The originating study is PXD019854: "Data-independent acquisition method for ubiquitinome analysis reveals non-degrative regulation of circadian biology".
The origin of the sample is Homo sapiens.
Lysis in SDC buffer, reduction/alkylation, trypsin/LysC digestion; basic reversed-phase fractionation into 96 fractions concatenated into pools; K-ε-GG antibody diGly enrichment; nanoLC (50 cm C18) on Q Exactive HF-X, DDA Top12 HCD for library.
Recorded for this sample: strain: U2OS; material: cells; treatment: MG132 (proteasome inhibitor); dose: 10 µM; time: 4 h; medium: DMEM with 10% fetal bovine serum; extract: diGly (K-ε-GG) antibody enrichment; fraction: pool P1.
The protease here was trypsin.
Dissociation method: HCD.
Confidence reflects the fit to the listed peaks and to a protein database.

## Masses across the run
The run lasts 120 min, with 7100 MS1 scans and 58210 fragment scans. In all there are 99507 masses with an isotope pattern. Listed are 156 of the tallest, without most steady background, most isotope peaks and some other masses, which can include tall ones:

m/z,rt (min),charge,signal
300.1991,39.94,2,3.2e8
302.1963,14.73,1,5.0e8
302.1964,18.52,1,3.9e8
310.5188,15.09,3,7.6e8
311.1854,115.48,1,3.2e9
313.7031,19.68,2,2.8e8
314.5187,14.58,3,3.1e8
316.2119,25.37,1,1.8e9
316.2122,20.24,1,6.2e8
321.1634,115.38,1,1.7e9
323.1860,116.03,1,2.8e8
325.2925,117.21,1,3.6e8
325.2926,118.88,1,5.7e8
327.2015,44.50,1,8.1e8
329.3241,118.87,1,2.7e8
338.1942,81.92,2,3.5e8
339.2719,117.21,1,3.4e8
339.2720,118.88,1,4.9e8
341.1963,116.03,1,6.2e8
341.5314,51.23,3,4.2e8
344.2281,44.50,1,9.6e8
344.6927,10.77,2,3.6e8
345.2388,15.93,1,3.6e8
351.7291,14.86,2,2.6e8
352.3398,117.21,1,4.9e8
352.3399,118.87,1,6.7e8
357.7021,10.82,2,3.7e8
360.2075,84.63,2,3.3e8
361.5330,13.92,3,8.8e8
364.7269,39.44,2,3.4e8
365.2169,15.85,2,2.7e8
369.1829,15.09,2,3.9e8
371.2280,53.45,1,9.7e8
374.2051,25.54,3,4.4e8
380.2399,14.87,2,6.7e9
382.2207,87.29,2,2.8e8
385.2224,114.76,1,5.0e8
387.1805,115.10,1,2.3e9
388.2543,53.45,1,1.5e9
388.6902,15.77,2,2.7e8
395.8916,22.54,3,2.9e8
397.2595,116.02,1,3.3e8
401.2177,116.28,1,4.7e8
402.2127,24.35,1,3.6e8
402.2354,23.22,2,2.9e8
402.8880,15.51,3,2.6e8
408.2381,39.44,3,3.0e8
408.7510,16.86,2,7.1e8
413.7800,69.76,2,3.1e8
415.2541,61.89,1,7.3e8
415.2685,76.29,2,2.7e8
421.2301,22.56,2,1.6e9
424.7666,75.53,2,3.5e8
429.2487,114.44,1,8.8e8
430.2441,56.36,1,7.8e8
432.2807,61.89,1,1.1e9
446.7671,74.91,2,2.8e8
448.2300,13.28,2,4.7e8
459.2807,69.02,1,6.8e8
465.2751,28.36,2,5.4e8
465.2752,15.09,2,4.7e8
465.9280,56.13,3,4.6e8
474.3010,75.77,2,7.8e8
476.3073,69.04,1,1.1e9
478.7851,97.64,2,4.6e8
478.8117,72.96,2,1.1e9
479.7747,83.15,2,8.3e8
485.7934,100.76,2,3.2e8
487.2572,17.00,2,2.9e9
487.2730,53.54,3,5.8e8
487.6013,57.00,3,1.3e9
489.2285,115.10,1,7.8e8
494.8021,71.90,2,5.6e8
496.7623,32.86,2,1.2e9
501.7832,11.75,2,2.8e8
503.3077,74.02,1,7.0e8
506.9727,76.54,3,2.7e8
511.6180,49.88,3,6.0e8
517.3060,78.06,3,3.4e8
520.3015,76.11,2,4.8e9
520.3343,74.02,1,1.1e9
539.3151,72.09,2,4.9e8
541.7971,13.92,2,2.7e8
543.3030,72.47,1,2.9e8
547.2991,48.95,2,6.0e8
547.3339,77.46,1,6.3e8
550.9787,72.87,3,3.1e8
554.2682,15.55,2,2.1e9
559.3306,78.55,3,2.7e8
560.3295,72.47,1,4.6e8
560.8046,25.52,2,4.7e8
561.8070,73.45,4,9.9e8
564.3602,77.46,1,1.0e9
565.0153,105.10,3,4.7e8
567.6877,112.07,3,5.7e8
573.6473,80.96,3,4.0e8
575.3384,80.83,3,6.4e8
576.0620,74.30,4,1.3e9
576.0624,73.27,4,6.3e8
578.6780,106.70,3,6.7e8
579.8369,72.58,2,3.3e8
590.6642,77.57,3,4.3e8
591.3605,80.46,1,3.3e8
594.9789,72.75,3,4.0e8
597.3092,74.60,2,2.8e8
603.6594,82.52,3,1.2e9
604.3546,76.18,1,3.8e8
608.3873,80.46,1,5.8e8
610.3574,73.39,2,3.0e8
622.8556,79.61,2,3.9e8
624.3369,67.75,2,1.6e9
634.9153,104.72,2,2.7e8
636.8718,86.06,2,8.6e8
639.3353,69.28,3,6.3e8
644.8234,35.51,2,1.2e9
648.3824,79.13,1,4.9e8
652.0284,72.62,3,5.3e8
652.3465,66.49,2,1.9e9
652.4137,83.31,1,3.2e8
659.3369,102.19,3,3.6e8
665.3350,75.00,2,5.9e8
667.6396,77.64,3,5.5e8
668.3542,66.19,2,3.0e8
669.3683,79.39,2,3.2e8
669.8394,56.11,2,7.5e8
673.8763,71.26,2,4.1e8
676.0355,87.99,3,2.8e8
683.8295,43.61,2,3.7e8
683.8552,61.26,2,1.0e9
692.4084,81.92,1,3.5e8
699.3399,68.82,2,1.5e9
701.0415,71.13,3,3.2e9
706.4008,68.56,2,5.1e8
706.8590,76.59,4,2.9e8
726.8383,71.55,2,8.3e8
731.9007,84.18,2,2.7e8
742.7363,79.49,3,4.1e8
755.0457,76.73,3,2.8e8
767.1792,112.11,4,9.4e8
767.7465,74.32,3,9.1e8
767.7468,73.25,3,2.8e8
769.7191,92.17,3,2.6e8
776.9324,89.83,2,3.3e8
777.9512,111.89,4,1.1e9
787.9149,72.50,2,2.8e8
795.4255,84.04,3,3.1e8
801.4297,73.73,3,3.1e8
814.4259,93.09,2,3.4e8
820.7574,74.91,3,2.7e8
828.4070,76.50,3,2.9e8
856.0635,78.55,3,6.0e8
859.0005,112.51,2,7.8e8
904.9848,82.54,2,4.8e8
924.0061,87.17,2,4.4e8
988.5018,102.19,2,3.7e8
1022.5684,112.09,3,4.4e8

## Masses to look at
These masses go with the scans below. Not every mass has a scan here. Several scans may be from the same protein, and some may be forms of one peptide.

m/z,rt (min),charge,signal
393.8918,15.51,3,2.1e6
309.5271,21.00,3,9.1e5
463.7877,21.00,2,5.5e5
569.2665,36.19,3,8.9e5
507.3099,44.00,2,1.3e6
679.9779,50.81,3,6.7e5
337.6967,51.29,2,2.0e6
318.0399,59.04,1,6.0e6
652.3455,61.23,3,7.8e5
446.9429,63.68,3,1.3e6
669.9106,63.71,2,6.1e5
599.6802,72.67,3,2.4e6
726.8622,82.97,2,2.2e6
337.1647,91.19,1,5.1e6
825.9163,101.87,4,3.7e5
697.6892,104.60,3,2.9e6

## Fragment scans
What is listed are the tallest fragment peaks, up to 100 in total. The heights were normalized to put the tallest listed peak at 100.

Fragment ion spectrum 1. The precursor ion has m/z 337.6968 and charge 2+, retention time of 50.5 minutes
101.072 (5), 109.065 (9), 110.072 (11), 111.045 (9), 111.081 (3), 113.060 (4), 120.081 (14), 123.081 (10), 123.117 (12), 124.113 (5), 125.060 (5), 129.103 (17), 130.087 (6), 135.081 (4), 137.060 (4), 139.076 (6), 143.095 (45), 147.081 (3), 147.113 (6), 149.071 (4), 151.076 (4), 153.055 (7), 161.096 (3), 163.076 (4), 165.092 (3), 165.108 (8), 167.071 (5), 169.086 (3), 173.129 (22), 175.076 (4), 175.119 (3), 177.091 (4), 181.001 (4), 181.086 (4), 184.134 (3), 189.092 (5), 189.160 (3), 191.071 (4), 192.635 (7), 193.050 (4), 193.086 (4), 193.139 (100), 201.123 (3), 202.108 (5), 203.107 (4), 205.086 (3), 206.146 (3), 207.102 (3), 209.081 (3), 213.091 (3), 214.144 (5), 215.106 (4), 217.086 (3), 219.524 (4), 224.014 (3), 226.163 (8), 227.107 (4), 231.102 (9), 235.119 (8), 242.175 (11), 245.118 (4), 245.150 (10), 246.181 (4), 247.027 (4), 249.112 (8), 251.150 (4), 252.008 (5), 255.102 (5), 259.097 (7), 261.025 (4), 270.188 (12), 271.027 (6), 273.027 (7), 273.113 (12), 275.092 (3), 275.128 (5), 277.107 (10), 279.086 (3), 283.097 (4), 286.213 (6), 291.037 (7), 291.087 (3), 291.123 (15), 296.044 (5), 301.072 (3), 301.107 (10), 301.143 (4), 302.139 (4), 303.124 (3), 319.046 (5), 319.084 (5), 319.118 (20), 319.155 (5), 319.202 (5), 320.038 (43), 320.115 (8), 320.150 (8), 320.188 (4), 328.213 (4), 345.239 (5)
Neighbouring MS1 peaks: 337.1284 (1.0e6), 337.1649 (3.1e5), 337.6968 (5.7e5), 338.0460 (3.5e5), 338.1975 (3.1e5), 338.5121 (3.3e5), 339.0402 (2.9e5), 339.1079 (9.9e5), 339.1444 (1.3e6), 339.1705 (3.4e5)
Suggested sequence: no peptide assigned

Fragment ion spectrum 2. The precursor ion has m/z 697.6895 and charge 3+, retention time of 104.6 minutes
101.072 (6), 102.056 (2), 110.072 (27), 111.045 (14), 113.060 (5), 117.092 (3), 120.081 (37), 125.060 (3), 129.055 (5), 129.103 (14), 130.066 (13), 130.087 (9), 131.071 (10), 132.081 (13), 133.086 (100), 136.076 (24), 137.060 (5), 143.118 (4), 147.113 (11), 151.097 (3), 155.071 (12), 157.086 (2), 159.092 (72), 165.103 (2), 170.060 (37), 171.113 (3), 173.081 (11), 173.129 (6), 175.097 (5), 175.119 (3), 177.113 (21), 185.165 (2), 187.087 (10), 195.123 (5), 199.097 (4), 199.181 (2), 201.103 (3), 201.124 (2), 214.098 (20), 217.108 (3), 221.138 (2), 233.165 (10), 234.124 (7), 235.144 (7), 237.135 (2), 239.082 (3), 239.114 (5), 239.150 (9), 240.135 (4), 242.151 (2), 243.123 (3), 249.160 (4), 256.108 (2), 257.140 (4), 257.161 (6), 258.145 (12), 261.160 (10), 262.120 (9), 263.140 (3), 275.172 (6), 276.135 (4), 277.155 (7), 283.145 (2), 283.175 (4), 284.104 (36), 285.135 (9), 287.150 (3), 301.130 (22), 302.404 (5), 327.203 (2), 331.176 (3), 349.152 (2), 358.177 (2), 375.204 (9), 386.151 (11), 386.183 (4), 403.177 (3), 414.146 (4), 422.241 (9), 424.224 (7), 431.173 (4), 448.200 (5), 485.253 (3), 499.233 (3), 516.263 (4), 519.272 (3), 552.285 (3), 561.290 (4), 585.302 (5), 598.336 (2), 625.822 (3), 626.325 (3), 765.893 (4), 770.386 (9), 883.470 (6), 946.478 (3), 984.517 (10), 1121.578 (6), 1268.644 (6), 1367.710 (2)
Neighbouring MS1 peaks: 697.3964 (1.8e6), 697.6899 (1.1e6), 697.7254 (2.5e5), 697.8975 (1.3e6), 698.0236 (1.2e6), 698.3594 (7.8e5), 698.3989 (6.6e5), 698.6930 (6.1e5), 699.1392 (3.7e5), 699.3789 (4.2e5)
Suggested sequence: WNFIYVFHTLGQYFQK - 0.99
Fragment matches: 101.072 immonium Q | 110.072 immonium H | 120.081 immonium F | 129.103 y1-H2O | 130.087 y1-NH3 | 136.076 immonium Y | 147.113 y1 | 159.092 immonium W | 257.161 y2-H2O | 258.145 y2-NH3 | 275.172 y2 | 284.104 b2-NH3 | 301.130 b2 | 349.152 internal-GQY | 375.204 internal-NFI | 386.183 internal-FHT | 422.241 y3 | 424.224 internal-FIY | 431.173 b3-NH3 | 448.200 b3 | 485.253 internal-VFHT | 552.285 y9-H2O++ | 585.302 y4 | 625.822 y10-H2O++ | 626.325 y10-H2O++ 13C | 765.893 y12++ | 770.386 y6 | 883.470 y7 | 984.517 y8 | 1121.578 y9 | 1268.644 y10 | 1367.710 y11

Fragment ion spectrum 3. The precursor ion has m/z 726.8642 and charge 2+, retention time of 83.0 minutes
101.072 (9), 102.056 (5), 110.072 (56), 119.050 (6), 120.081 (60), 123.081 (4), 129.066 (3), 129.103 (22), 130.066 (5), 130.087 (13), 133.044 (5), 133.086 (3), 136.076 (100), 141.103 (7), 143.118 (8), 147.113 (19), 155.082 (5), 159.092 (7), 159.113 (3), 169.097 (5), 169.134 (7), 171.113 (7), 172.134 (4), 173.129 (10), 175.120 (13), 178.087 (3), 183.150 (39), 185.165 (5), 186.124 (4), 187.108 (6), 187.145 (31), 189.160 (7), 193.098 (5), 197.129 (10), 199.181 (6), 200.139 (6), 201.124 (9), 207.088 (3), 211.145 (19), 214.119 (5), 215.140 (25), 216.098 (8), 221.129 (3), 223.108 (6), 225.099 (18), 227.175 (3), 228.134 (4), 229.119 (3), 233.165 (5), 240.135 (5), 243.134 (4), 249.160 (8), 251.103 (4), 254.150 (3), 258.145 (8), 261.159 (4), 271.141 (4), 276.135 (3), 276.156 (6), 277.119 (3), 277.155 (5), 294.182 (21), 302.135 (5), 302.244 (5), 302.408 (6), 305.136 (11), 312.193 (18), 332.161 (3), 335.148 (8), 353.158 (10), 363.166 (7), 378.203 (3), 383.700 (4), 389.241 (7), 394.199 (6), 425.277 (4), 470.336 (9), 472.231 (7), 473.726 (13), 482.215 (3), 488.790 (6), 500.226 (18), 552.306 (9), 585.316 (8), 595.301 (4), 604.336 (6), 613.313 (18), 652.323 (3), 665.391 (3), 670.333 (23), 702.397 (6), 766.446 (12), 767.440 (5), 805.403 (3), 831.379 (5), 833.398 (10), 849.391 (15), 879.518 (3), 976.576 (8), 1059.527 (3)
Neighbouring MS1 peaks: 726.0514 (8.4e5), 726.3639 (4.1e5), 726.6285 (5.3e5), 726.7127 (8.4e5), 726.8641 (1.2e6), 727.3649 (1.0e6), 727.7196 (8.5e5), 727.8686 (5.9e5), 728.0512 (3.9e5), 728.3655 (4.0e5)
Suggested sequence: no reliable match

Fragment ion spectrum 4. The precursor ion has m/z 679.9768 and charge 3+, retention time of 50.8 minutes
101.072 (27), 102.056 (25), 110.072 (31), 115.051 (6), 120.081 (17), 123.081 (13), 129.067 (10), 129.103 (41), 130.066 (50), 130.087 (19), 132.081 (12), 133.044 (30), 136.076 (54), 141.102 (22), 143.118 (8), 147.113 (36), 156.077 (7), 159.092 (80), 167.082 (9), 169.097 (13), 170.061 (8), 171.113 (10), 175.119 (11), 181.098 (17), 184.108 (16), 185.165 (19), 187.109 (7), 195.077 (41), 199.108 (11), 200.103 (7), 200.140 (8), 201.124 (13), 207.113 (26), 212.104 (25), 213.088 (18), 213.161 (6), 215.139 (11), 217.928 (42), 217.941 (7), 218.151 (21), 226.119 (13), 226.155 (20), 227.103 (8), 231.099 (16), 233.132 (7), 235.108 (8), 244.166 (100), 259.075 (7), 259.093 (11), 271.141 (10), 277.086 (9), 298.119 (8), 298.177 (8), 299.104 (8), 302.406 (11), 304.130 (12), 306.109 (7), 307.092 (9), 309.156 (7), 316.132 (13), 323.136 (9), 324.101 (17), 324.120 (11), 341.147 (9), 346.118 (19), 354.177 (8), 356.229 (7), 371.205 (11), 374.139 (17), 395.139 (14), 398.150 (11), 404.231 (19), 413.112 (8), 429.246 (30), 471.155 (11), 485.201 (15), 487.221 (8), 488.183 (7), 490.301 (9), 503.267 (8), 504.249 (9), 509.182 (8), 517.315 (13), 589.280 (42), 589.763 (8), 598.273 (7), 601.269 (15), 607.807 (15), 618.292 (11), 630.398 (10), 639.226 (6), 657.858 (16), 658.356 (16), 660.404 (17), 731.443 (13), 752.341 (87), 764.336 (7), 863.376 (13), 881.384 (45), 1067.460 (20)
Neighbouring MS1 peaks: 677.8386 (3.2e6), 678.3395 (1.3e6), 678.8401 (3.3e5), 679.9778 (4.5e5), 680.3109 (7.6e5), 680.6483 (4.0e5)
Suggested sequence: NPEM[Oxidation]LK[GG]QWEYC[Carbamidomethyl]GQPK - 0.99
Fragment matches: 101.072 immonium Q | 102.056 immonium E | 129.103 y1-H2O | 130.087 y1-NH3 | 133.044 immonium C(cam) | 136.076 immonium Y | 147.113 y1 | 159.092 immonium W | 184.108 a2 | 195.077 b2-NH3 | 212.104 b2 | 226.155 y2-H2O | 244.166 y2 | 323.136 b3-H2O | 324.120 b3-NH3 | 341.147 b3 | 346.118 internal-C[Carbamidomethyl]GQ | 374.139 internal-PEM[Oxidation] | 429.246 y4 | 471.155 b4-NH3 | 487.221 internal-PEM[Oxidation]L | 488.183 b4 | 503.267 internal-M[Oxidation]LK[GG] | 509.182 internal-YC[Carbamidomethyl]GQ | 589.280 y5 | 601.269 b5 | 639.226 internal-WEYC[Carbamidomethyl] | 752.341 y6 | 863.376 y7-H2O | 881.384 y7 | 1067.460 y8

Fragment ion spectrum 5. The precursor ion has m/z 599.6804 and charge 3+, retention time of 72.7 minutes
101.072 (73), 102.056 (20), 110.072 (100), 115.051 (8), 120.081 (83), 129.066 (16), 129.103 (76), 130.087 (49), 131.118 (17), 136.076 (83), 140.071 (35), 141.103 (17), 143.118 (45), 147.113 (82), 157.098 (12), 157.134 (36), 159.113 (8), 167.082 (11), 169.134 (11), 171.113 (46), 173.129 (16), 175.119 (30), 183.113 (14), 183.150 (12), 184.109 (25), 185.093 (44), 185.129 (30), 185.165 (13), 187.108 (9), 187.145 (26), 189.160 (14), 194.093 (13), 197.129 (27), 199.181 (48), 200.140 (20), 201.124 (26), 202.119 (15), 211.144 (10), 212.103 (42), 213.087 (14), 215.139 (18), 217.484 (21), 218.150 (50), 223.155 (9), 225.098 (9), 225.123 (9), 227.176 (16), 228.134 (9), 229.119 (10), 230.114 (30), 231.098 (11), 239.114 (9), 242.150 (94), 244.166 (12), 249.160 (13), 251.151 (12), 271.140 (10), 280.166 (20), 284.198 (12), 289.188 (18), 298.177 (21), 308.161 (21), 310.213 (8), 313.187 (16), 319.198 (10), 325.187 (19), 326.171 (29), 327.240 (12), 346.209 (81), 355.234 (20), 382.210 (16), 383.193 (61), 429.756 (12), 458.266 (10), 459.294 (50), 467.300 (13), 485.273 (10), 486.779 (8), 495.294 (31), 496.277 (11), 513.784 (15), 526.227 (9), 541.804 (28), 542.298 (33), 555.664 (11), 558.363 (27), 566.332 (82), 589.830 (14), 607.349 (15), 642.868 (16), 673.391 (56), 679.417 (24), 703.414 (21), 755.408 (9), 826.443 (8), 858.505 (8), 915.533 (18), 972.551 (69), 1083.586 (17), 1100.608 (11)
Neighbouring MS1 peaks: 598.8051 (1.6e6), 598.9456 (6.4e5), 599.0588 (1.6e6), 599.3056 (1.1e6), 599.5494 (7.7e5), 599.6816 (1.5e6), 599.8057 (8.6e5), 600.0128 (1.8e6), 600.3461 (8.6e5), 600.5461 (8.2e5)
Suggested sequence: QTIGLALQGK[GG]DVLGAAK - 0.99
Fragment matches: 101.072 a1 | 129.066 internal-GA | 129.103 y1-H2O | 130.087 y1-NH3 | 143.118 internal-IG-CO | 147.113 y1 | 157.134 internal-LA-CO | 171.113 internal-IG | 185.129 internal-LA | 187.145 internal-TI-CO | 197.129 internal-TI-H2O | 200.140 y2-H2O | 201.124 y2-NH3 | 202.119 a2 | 212.103 b2-H2O | 213.087 b2-NH3 | 215.139 internal-TI | 218.150 y2 | 230.114 b2 | 242.150 internal-LQ | 284.198 internal-IGL | 289.188 y3 | 313.187 internal-ALQ | 325.187 b3-H2O | 326.171 b3-NH3 | 346.209 y4 | 355.234 internal-IGLA | 382.210 b4-H2O | 383.193 b4-NH3 | 458.266 y8++ | 459.294 y5 | 486.779 y9++ | 495.294 b5-H2O | 496.277 b5-NH3 | 541.804 y10-H2O++ | 542.298 y10-NH3++ | 558.363 y6 | 566.332 b6-H2O | 607.349 y11++ | 642.868 y12++ | 673.391 y7 | 679.417 b7-H2O | 915.533 y8 | 972.551 y9 | 1083.586 y10-NH3 | 1100.608 y10

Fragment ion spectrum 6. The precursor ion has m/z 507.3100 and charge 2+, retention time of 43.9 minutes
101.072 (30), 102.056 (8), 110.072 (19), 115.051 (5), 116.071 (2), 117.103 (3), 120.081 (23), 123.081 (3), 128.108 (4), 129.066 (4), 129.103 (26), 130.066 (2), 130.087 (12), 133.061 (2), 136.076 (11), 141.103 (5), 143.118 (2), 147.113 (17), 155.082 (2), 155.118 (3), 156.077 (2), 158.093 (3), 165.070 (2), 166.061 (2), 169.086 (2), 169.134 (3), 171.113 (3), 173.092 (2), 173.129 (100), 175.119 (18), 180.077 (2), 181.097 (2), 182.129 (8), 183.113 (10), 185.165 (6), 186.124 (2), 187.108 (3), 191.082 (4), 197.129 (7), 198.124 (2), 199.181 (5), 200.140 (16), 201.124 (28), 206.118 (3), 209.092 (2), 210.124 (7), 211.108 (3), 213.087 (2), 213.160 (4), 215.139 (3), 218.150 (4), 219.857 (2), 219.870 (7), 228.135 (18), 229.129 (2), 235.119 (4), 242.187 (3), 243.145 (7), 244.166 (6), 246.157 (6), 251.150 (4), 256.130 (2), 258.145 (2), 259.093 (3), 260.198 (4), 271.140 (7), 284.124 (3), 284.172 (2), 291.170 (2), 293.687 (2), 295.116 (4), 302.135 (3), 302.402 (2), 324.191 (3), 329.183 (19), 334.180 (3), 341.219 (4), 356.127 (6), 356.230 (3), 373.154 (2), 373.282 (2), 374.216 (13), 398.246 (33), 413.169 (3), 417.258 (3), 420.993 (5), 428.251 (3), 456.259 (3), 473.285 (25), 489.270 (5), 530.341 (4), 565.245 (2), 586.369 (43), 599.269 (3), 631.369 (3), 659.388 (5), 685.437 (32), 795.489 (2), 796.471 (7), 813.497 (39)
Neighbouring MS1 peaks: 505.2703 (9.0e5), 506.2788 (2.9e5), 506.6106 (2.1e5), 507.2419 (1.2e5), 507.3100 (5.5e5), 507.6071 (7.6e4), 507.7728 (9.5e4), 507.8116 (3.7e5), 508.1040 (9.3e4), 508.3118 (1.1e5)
Suggested sequence: TVQVIVQAR - 0.99
Fragment matches: 101.072 immonium Q | 158.093 y1-NH3 | 173.129 a2 | 175.119 y1 | 183.113 b2-H2O | 185.165 internal-VI-CO | 200.140 internal-VQ-CO | 201.124 b2 | 213.160 internal-VI | 228.135 internal-VQ | 229.129 y2-NH3 | 246.157 y2 | 293.687 y5++ | 329.183 b3 | 341.219 internal-QVI | 374.216 y3 | 428.251 b4 | 456.259 y4-NH3 | 473.285 y4 | 586.369 y5 | 685.437 y6 | 796.471 y7-NH3 | 813.497 y7

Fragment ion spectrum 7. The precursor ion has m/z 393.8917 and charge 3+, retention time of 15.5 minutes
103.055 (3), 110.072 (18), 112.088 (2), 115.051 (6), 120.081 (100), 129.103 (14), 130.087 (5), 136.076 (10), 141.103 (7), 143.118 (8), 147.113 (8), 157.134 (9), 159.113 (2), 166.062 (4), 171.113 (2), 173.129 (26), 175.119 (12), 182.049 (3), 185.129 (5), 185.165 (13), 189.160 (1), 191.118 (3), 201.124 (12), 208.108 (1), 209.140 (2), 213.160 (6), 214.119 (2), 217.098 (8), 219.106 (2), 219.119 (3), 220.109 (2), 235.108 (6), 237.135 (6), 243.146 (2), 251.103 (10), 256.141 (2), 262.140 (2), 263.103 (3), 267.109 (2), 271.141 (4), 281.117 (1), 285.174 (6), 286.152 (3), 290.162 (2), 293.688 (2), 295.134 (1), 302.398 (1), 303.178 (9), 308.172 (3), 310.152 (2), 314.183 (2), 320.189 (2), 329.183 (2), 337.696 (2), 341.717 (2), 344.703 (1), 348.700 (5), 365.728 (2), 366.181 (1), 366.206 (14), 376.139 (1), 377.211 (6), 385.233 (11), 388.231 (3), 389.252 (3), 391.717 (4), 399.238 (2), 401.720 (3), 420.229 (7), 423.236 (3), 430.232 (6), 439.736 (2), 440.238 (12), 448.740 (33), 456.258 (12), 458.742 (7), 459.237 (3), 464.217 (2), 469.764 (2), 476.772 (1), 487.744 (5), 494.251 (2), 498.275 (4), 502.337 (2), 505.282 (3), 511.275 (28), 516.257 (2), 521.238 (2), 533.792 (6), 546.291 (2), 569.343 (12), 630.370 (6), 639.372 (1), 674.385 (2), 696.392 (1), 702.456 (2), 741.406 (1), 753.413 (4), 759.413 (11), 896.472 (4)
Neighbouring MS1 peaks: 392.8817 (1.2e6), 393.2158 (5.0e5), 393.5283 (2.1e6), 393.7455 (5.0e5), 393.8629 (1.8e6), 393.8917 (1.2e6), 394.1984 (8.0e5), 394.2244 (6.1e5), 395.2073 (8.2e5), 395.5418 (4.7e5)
Suggested sequence: LAVHEK[GG]NVR - 0.99
Fragment matches: 110.072 immonium H | 112.088 immonium R-NH3 | 157.134 a2 | 175.119 y1 | 185.129 b2 | 388.231 y3 | 439.736 y6-H2O++ | 448.740 y6++ | 498.275 y7++ | 533.792 y8++ | 630.370 y4 | 741.406 y5-H2O | 759.413 y5 | 896.472 y6

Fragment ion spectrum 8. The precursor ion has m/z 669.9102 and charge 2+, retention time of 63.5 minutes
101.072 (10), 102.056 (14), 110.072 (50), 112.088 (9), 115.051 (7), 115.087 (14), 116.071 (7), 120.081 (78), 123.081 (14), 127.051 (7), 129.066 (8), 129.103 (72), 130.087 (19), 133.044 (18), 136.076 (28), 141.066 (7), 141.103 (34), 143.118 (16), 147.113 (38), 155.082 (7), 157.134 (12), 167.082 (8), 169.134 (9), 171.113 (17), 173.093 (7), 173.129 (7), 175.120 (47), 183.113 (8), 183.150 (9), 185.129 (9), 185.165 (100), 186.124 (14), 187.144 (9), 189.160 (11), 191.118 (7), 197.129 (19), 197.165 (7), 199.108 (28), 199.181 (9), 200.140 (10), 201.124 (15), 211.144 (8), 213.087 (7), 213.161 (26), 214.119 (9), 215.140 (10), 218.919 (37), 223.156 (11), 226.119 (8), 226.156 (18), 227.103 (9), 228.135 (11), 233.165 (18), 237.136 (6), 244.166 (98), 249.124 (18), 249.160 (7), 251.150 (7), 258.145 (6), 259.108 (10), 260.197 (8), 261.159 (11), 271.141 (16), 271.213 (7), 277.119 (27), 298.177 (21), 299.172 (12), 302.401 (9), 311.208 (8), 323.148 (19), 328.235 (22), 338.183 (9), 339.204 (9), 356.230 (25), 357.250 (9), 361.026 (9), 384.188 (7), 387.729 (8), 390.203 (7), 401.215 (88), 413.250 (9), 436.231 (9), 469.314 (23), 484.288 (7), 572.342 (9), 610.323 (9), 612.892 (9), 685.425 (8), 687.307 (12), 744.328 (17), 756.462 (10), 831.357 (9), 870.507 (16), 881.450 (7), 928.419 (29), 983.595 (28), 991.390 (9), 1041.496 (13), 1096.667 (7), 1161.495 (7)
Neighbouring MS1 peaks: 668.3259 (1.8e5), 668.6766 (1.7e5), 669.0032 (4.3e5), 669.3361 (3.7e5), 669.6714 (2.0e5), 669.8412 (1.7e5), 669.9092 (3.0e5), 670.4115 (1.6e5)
Suggested sequence: K[GG]LLNAINTLPK - 0.99
Fragment matches: 129.103 y1-H2O | 130.087 y1-NH3 | 147.113 y1 | 226.156 y2-H2O | 244.166 y2 | 328.235 a2 | 339.204 b2-NH3 | 356.230 b2 | 357.250 y3 | 469.314 b3 | 572.342 y5 | 685.425 y6 | 756.462 y7 | 870.507 y8 | 983.595 y9 | 1096.667 y10

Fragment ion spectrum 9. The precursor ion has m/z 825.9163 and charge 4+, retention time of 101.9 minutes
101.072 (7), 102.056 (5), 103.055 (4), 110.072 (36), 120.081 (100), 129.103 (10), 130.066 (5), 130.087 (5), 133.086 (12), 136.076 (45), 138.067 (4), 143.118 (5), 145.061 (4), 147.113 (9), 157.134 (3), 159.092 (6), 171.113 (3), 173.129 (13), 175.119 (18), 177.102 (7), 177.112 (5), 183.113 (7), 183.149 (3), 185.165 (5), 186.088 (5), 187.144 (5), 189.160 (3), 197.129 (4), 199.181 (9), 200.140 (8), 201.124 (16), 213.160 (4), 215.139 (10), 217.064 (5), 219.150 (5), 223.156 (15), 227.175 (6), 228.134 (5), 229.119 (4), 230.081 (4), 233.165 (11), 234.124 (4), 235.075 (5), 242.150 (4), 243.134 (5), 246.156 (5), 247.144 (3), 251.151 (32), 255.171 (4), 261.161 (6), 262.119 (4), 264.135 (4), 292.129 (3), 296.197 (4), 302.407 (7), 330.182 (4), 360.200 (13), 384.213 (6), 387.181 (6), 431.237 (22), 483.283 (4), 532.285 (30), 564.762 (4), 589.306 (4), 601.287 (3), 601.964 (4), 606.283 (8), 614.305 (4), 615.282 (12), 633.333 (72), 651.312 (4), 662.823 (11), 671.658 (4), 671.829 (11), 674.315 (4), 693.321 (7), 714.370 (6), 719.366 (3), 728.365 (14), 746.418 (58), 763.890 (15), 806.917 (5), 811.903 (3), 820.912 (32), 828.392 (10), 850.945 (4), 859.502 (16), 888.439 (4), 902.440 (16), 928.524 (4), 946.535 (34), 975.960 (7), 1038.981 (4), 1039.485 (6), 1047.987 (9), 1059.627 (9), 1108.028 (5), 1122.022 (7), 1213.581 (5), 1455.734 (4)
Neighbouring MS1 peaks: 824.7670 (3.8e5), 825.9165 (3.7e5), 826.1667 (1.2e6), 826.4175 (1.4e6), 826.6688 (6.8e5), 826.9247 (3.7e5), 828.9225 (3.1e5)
Suggested sequence: HLTM[Oxidation]TIDYHTLIANYM[Oxidation]SGFLSLLTTANAR - 0.99
Fragment matches: 110.072 immonium H | 120.081 immonium F | 136.076 immonium Y | 145.061 internal-SG | 173.129 internal-LS-CO | 175.119 y1 | 183.113 internal-LS-H2O | 186.088 internal-AN | 187.144 internal-LT-CO | 197.129 internal-LT-H2O | 199.181 internal-LI-CO | 201.124 internal-LS | 215.139 internal-LT | 217.064 internal-M[Oxidation]S-H2O | 223.156 a2 | 227.175 internal-LI | 229.119 internal-ID | 233.165 internal-FL-CO | 235.075 internal-M[Oxidation]S | 246.156 y2 | 251.151 b2 | 261.161 internal-FL | 292.129 internal-SGF | 360.200 y3 | 431.237 y4 | 532.285 y5 | 564.762 b9++ | 601.964 b15+++ | 606.283 b10-H2O++ | 615.282 b10++ | 633.333 y6 | 662.823 b11-H2O++ | 671.829 b11++ | 719.366 b12-H2O++ | 728.365 b12++ | 746.418 y7 | 763.890 b13++ | 811.903 b14-H2O++ | 820.912 b14++ | 828.392 b7 | 859.502 y8 | 902.440 b15++ | 928.524 y9-H2O | 946.535 y9 | 975.960 b16++ | 1038.981 b18-H2O++ | 1039.485 b18-H2O++ 13C | 1047.987 b18++ | 1059.627 y10 | 1455.734 b12

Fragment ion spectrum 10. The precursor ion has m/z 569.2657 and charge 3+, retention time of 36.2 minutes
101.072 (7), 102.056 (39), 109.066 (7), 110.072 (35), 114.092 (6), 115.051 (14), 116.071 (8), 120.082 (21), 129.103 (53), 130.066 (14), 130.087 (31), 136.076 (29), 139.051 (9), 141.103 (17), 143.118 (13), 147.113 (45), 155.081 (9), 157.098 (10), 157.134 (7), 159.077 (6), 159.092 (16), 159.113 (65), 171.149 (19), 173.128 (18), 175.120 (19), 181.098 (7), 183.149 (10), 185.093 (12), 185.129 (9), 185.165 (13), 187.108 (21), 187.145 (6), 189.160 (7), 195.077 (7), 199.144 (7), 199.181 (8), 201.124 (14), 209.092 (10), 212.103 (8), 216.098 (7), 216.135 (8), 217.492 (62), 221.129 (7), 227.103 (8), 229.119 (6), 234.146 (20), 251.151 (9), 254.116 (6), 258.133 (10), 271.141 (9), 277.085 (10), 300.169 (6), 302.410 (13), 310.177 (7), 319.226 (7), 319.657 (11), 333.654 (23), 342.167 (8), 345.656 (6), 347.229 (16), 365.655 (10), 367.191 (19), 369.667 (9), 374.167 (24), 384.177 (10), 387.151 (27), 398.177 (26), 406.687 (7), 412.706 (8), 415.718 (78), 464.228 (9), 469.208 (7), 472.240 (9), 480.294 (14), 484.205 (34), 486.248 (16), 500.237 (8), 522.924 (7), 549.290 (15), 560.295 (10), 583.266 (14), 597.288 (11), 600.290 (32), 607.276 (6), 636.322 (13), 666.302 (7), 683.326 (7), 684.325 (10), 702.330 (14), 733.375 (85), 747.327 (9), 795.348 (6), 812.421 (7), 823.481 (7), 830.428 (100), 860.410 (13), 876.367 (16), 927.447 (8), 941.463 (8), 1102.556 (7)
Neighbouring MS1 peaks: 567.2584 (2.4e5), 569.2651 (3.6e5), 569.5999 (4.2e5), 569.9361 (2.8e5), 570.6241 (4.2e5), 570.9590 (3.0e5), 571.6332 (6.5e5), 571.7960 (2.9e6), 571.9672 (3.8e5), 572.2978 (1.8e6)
Suggested sequence: K[GG]GWNM[Oxidation]EPPSSDISK - 0.99
Fragment matches: 102.056 immonium E | 129.103 y1-H2O | 130.087 y1-NH3 | 147.113 y1 | 159.092 immonium W | 216.135 y2-H2O | 234.146 y2 | 300.169 b2 | 347.229 y3 | 365.655 b5-NH3++ | 367.191 y7++ | 374.167 b5++ | 387.151 internal-PSSD | 415.718 y8++ | 484.205 internal-PPSSD | 486.248 b3 | 500.237 internal-PSSDI | 549.290 y5 | 583.266 b4-NH3 | 597.288 internal-PPSSDI | 600.290 b4 | 636.322 y6 | 683.326 b5-CH4SO | 733.375 y7 | 747.327 b5 | 812.421 y8-H2O | 830.428 y8 | 876.367 b6 | 941.463 y9-H2O

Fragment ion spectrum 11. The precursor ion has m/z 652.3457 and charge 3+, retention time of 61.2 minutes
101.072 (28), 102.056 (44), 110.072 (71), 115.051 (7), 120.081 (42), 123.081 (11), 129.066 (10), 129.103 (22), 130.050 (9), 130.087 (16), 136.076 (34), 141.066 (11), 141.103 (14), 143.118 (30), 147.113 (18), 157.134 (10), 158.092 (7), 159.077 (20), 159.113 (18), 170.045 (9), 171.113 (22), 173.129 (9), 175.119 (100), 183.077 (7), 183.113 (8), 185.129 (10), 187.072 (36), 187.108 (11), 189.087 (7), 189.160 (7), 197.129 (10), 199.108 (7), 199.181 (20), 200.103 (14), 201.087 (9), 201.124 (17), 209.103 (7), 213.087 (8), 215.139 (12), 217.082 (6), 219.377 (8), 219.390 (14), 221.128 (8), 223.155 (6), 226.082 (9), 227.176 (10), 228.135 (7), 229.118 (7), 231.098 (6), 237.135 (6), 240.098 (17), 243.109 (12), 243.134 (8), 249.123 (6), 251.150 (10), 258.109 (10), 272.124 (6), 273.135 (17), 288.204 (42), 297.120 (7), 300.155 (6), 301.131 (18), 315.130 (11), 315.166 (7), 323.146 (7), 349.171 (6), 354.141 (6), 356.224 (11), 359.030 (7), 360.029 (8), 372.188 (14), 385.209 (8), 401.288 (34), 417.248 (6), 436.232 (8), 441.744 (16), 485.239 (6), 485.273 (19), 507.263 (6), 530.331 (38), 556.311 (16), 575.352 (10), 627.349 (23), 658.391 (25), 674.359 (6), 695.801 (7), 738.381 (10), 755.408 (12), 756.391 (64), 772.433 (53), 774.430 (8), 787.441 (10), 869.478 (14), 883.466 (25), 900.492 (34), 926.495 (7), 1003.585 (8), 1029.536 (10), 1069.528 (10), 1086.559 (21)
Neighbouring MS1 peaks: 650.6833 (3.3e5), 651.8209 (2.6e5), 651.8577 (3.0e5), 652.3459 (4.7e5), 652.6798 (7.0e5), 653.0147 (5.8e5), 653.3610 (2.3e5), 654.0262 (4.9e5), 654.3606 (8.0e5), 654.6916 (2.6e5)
Suggested sequence: K[GG]EIAAELGEQNQELIR - 0.99
Fragment matches: 101.072 immonium Q | 102.056 immonium E | 158.092 y1-NH3 | 175.119 y1 | 272.124 internal-AAE | 288.204 y2 | 297.120 internal-GEQ-H2O | 300.155 internal-ELG | 315.130 internal-GEQ | 372.188 b2 | 385.209 internal-EIAA | 401.288 y3 | 441.744 y7-H2O++ | 485.239 internal-NQEL | 485.273 b3 | 530.331 y4 | 556.311 b4 | 627.349 b5 | 658.391 y5 | 738.381 b6-H2O | 755.408 y6-NH3 | 756.391 b6 | 772.433 y6 | 869.478 b7 | 883.466 y7-NH3 | 900.492 y7 | 926.495 b8 | 1029.536 y8 | 1069.528 y9-NH3 | 1086.559 y9

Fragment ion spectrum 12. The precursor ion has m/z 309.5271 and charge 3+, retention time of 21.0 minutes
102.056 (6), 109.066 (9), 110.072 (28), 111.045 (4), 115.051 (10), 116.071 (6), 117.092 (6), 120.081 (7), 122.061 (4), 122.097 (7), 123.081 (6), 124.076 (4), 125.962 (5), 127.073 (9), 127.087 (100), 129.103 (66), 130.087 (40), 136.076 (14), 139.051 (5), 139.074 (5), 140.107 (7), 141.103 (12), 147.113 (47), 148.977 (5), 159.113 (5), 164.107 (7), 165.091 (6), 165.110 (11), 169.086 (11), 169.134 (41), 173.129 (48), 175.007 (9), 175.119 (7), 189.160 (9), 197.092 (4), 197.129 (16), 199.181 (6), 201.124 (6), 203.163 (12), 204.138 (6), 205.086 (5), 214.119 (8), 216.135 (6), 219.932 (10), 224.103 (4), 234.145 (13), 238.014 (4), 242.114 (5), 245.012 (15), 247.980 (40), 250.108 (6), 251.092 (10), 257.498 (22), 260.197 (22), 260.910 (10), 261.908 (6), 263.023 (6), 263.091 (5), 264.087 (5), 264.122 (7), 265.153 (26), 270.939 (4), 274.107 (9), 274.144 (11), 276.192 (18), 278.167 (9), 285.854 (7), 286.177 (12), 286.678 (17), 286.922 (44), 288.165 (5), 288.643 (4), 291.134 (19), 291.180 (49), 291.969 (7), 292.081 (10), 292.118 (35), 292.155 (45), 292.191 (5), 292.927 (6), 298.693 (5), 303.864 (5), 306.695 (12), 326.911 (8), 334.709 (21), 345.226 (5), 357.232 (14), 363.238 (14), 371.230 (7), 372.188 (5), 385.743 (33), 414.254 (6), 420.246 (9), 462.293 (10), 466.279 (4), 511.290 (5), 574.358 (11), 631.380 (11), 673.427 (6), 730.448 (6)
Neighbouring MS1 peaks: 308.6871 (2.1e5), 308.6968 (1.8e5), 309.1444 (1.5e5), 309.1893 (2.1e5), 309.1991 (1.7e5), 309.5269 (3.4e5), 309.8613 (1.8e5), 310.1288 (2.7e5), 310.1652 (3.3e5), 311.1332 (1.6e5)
Suggested sequence: VPVK[GG]EIK - 0.90
Fragment matches: 102.056 immonium E | 129.103 y1-H2O | 130.087 y1-NH3 | 147.113 y1 | 169.134 a2 | 197.129 b2 | 260.197 y2 | 371.230 y3-H2O | 414.254 y6++ | 631.380 y4 | 730.448 y5

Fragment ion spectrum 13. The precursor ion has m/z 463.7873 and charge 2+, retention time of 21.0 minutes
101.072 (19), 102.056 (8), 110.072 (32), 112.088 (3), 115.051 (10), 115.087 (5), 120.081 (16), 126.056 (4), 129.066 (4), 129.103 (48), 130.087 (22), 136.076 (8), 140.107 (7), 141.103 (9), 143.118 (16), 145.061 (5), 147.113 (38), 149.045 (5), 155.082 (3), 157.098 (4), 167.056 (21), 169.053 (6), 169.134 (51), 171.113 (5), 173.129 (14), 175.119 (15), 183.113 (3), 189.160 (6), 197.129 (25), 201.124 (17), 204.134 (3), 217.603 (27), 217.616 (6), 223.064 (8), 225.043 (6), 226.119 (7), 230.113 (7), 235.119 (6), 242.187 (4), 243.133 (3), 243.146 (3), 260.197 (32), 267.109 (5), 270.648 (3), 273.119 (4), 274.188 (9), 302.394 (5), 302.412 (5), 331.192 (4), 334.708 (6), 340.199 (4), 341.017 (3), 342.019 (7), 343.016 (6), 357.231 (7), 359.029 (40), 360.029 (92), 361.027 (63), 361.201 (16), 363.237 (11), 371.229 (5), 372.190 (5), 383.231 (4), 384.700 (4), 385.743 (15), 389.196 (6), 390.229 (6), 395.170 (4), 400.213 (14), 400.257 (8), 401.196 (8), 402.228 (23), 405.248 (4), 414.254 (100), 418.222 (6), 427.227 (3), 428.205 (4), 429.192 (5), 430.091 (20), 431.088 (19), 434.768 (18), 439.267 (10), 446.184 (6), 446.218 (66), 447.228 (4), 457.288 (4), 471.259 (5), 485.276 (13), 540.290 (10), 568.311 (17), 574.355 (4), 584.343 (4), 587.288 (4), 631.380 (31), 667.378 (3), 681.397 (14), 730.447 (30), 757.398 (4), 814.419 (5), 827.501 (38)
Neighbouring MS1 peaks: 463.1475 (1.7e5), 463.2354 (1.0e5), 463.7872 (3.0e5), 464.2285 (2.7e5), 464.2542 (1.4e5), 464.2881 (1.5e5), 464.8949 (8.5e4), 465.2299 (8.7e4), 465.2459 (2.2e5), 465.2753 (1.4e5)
The same neutral mass as scan 12, at another charge and at about the same time. Shared peaks include scan 12's b2, y1, y2, y4, y5 and y6++.
Suggested sequence: VPVK[GG]EIK - 0.99
Fragment matches: 102.056 immonium E | 129.103 y1-H2O | 130.087 y1-NH3 | 147.113 y1 | 169.134 a2 | 197.129 b2 | 242.187 y2-H2O | 260.197 y2 | 371.229 y3-H2O | 405.248 y6-H2O++ | 414.254 y6++ | 439.267 internal-PVK[GG] | 471.259 internal-VK[GG]E | 485.276 internal-K[GG]EI | 568.311 internal-PVK[GG]E | 584.343 internal-VK[GG]EI | 631.380 y4 | 667.378 b5 | 681.397 internal-PVK[GG]EI | 730.447 y5 | 827.501 y6

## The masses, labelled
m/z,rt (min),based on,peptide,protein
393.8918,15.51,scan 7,LAVHEK[GG]NVR,ATG13
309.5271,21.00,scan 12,VPVK[GG]EIK,DDX10
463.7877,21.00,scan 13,VPVK[GG]EIK,DDX10
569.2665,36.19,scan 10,K[GG]GWNM[Oxidation]EPPSSDISK,DZIP3
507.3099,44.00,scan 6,TVQVIVQAR,ATG13
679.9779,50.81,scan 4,NPEM[Oxidation]LK[GG]QWEYC[Carbamidomethyl]GQPK,PTRH2
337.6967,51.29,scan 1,not assigned,-
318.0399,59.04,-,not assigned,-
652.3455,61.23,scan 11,K[GG]EIAAELGEQNQELIR,NOP9
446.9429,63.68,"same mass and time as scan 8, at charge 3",K[GG]LLNAINTLPK,DZIP3
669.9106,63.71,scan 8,K[GG]LLNAINTLPK,DZIP3
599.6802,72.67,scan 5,QTIGLALQGK[GG]DVLGAAK,DDX10
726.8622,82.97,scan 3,not assigned,-
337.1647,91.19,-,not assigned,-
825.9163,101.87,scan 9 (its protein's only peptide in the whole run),HLTM[Oxidation]TIDYHTLIANYM[Oxidation]SGFLSLLTTANAR,GPRASP2 (rests on one peptide)
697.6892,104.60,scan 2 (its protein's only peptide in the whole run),WNFIYVFHTLGQYFQK,GPNMB (rests on one peptide)

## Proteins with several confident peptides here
- Scans 5, 12 and 13: 2 peptides of Probable ATP-dependent RNA helicase DDX10 (DDX10, Q13206). These scans cover residues 98-114 and 435-441 of its 875 residues.
- Scans 6 and 7: 2 peptides of Autophagy-related protein 13 (ATG13, O75143). These scans cover residues 24-32 and 499-507 of its 517 residues.
- Scans 8 and 10: 2 peptides of E3 ubiquitin-protein ligase DZIP3 (DZIP3, Q86Y13). These scans cover residues 56-66 and 485-498 of its 1208 residues.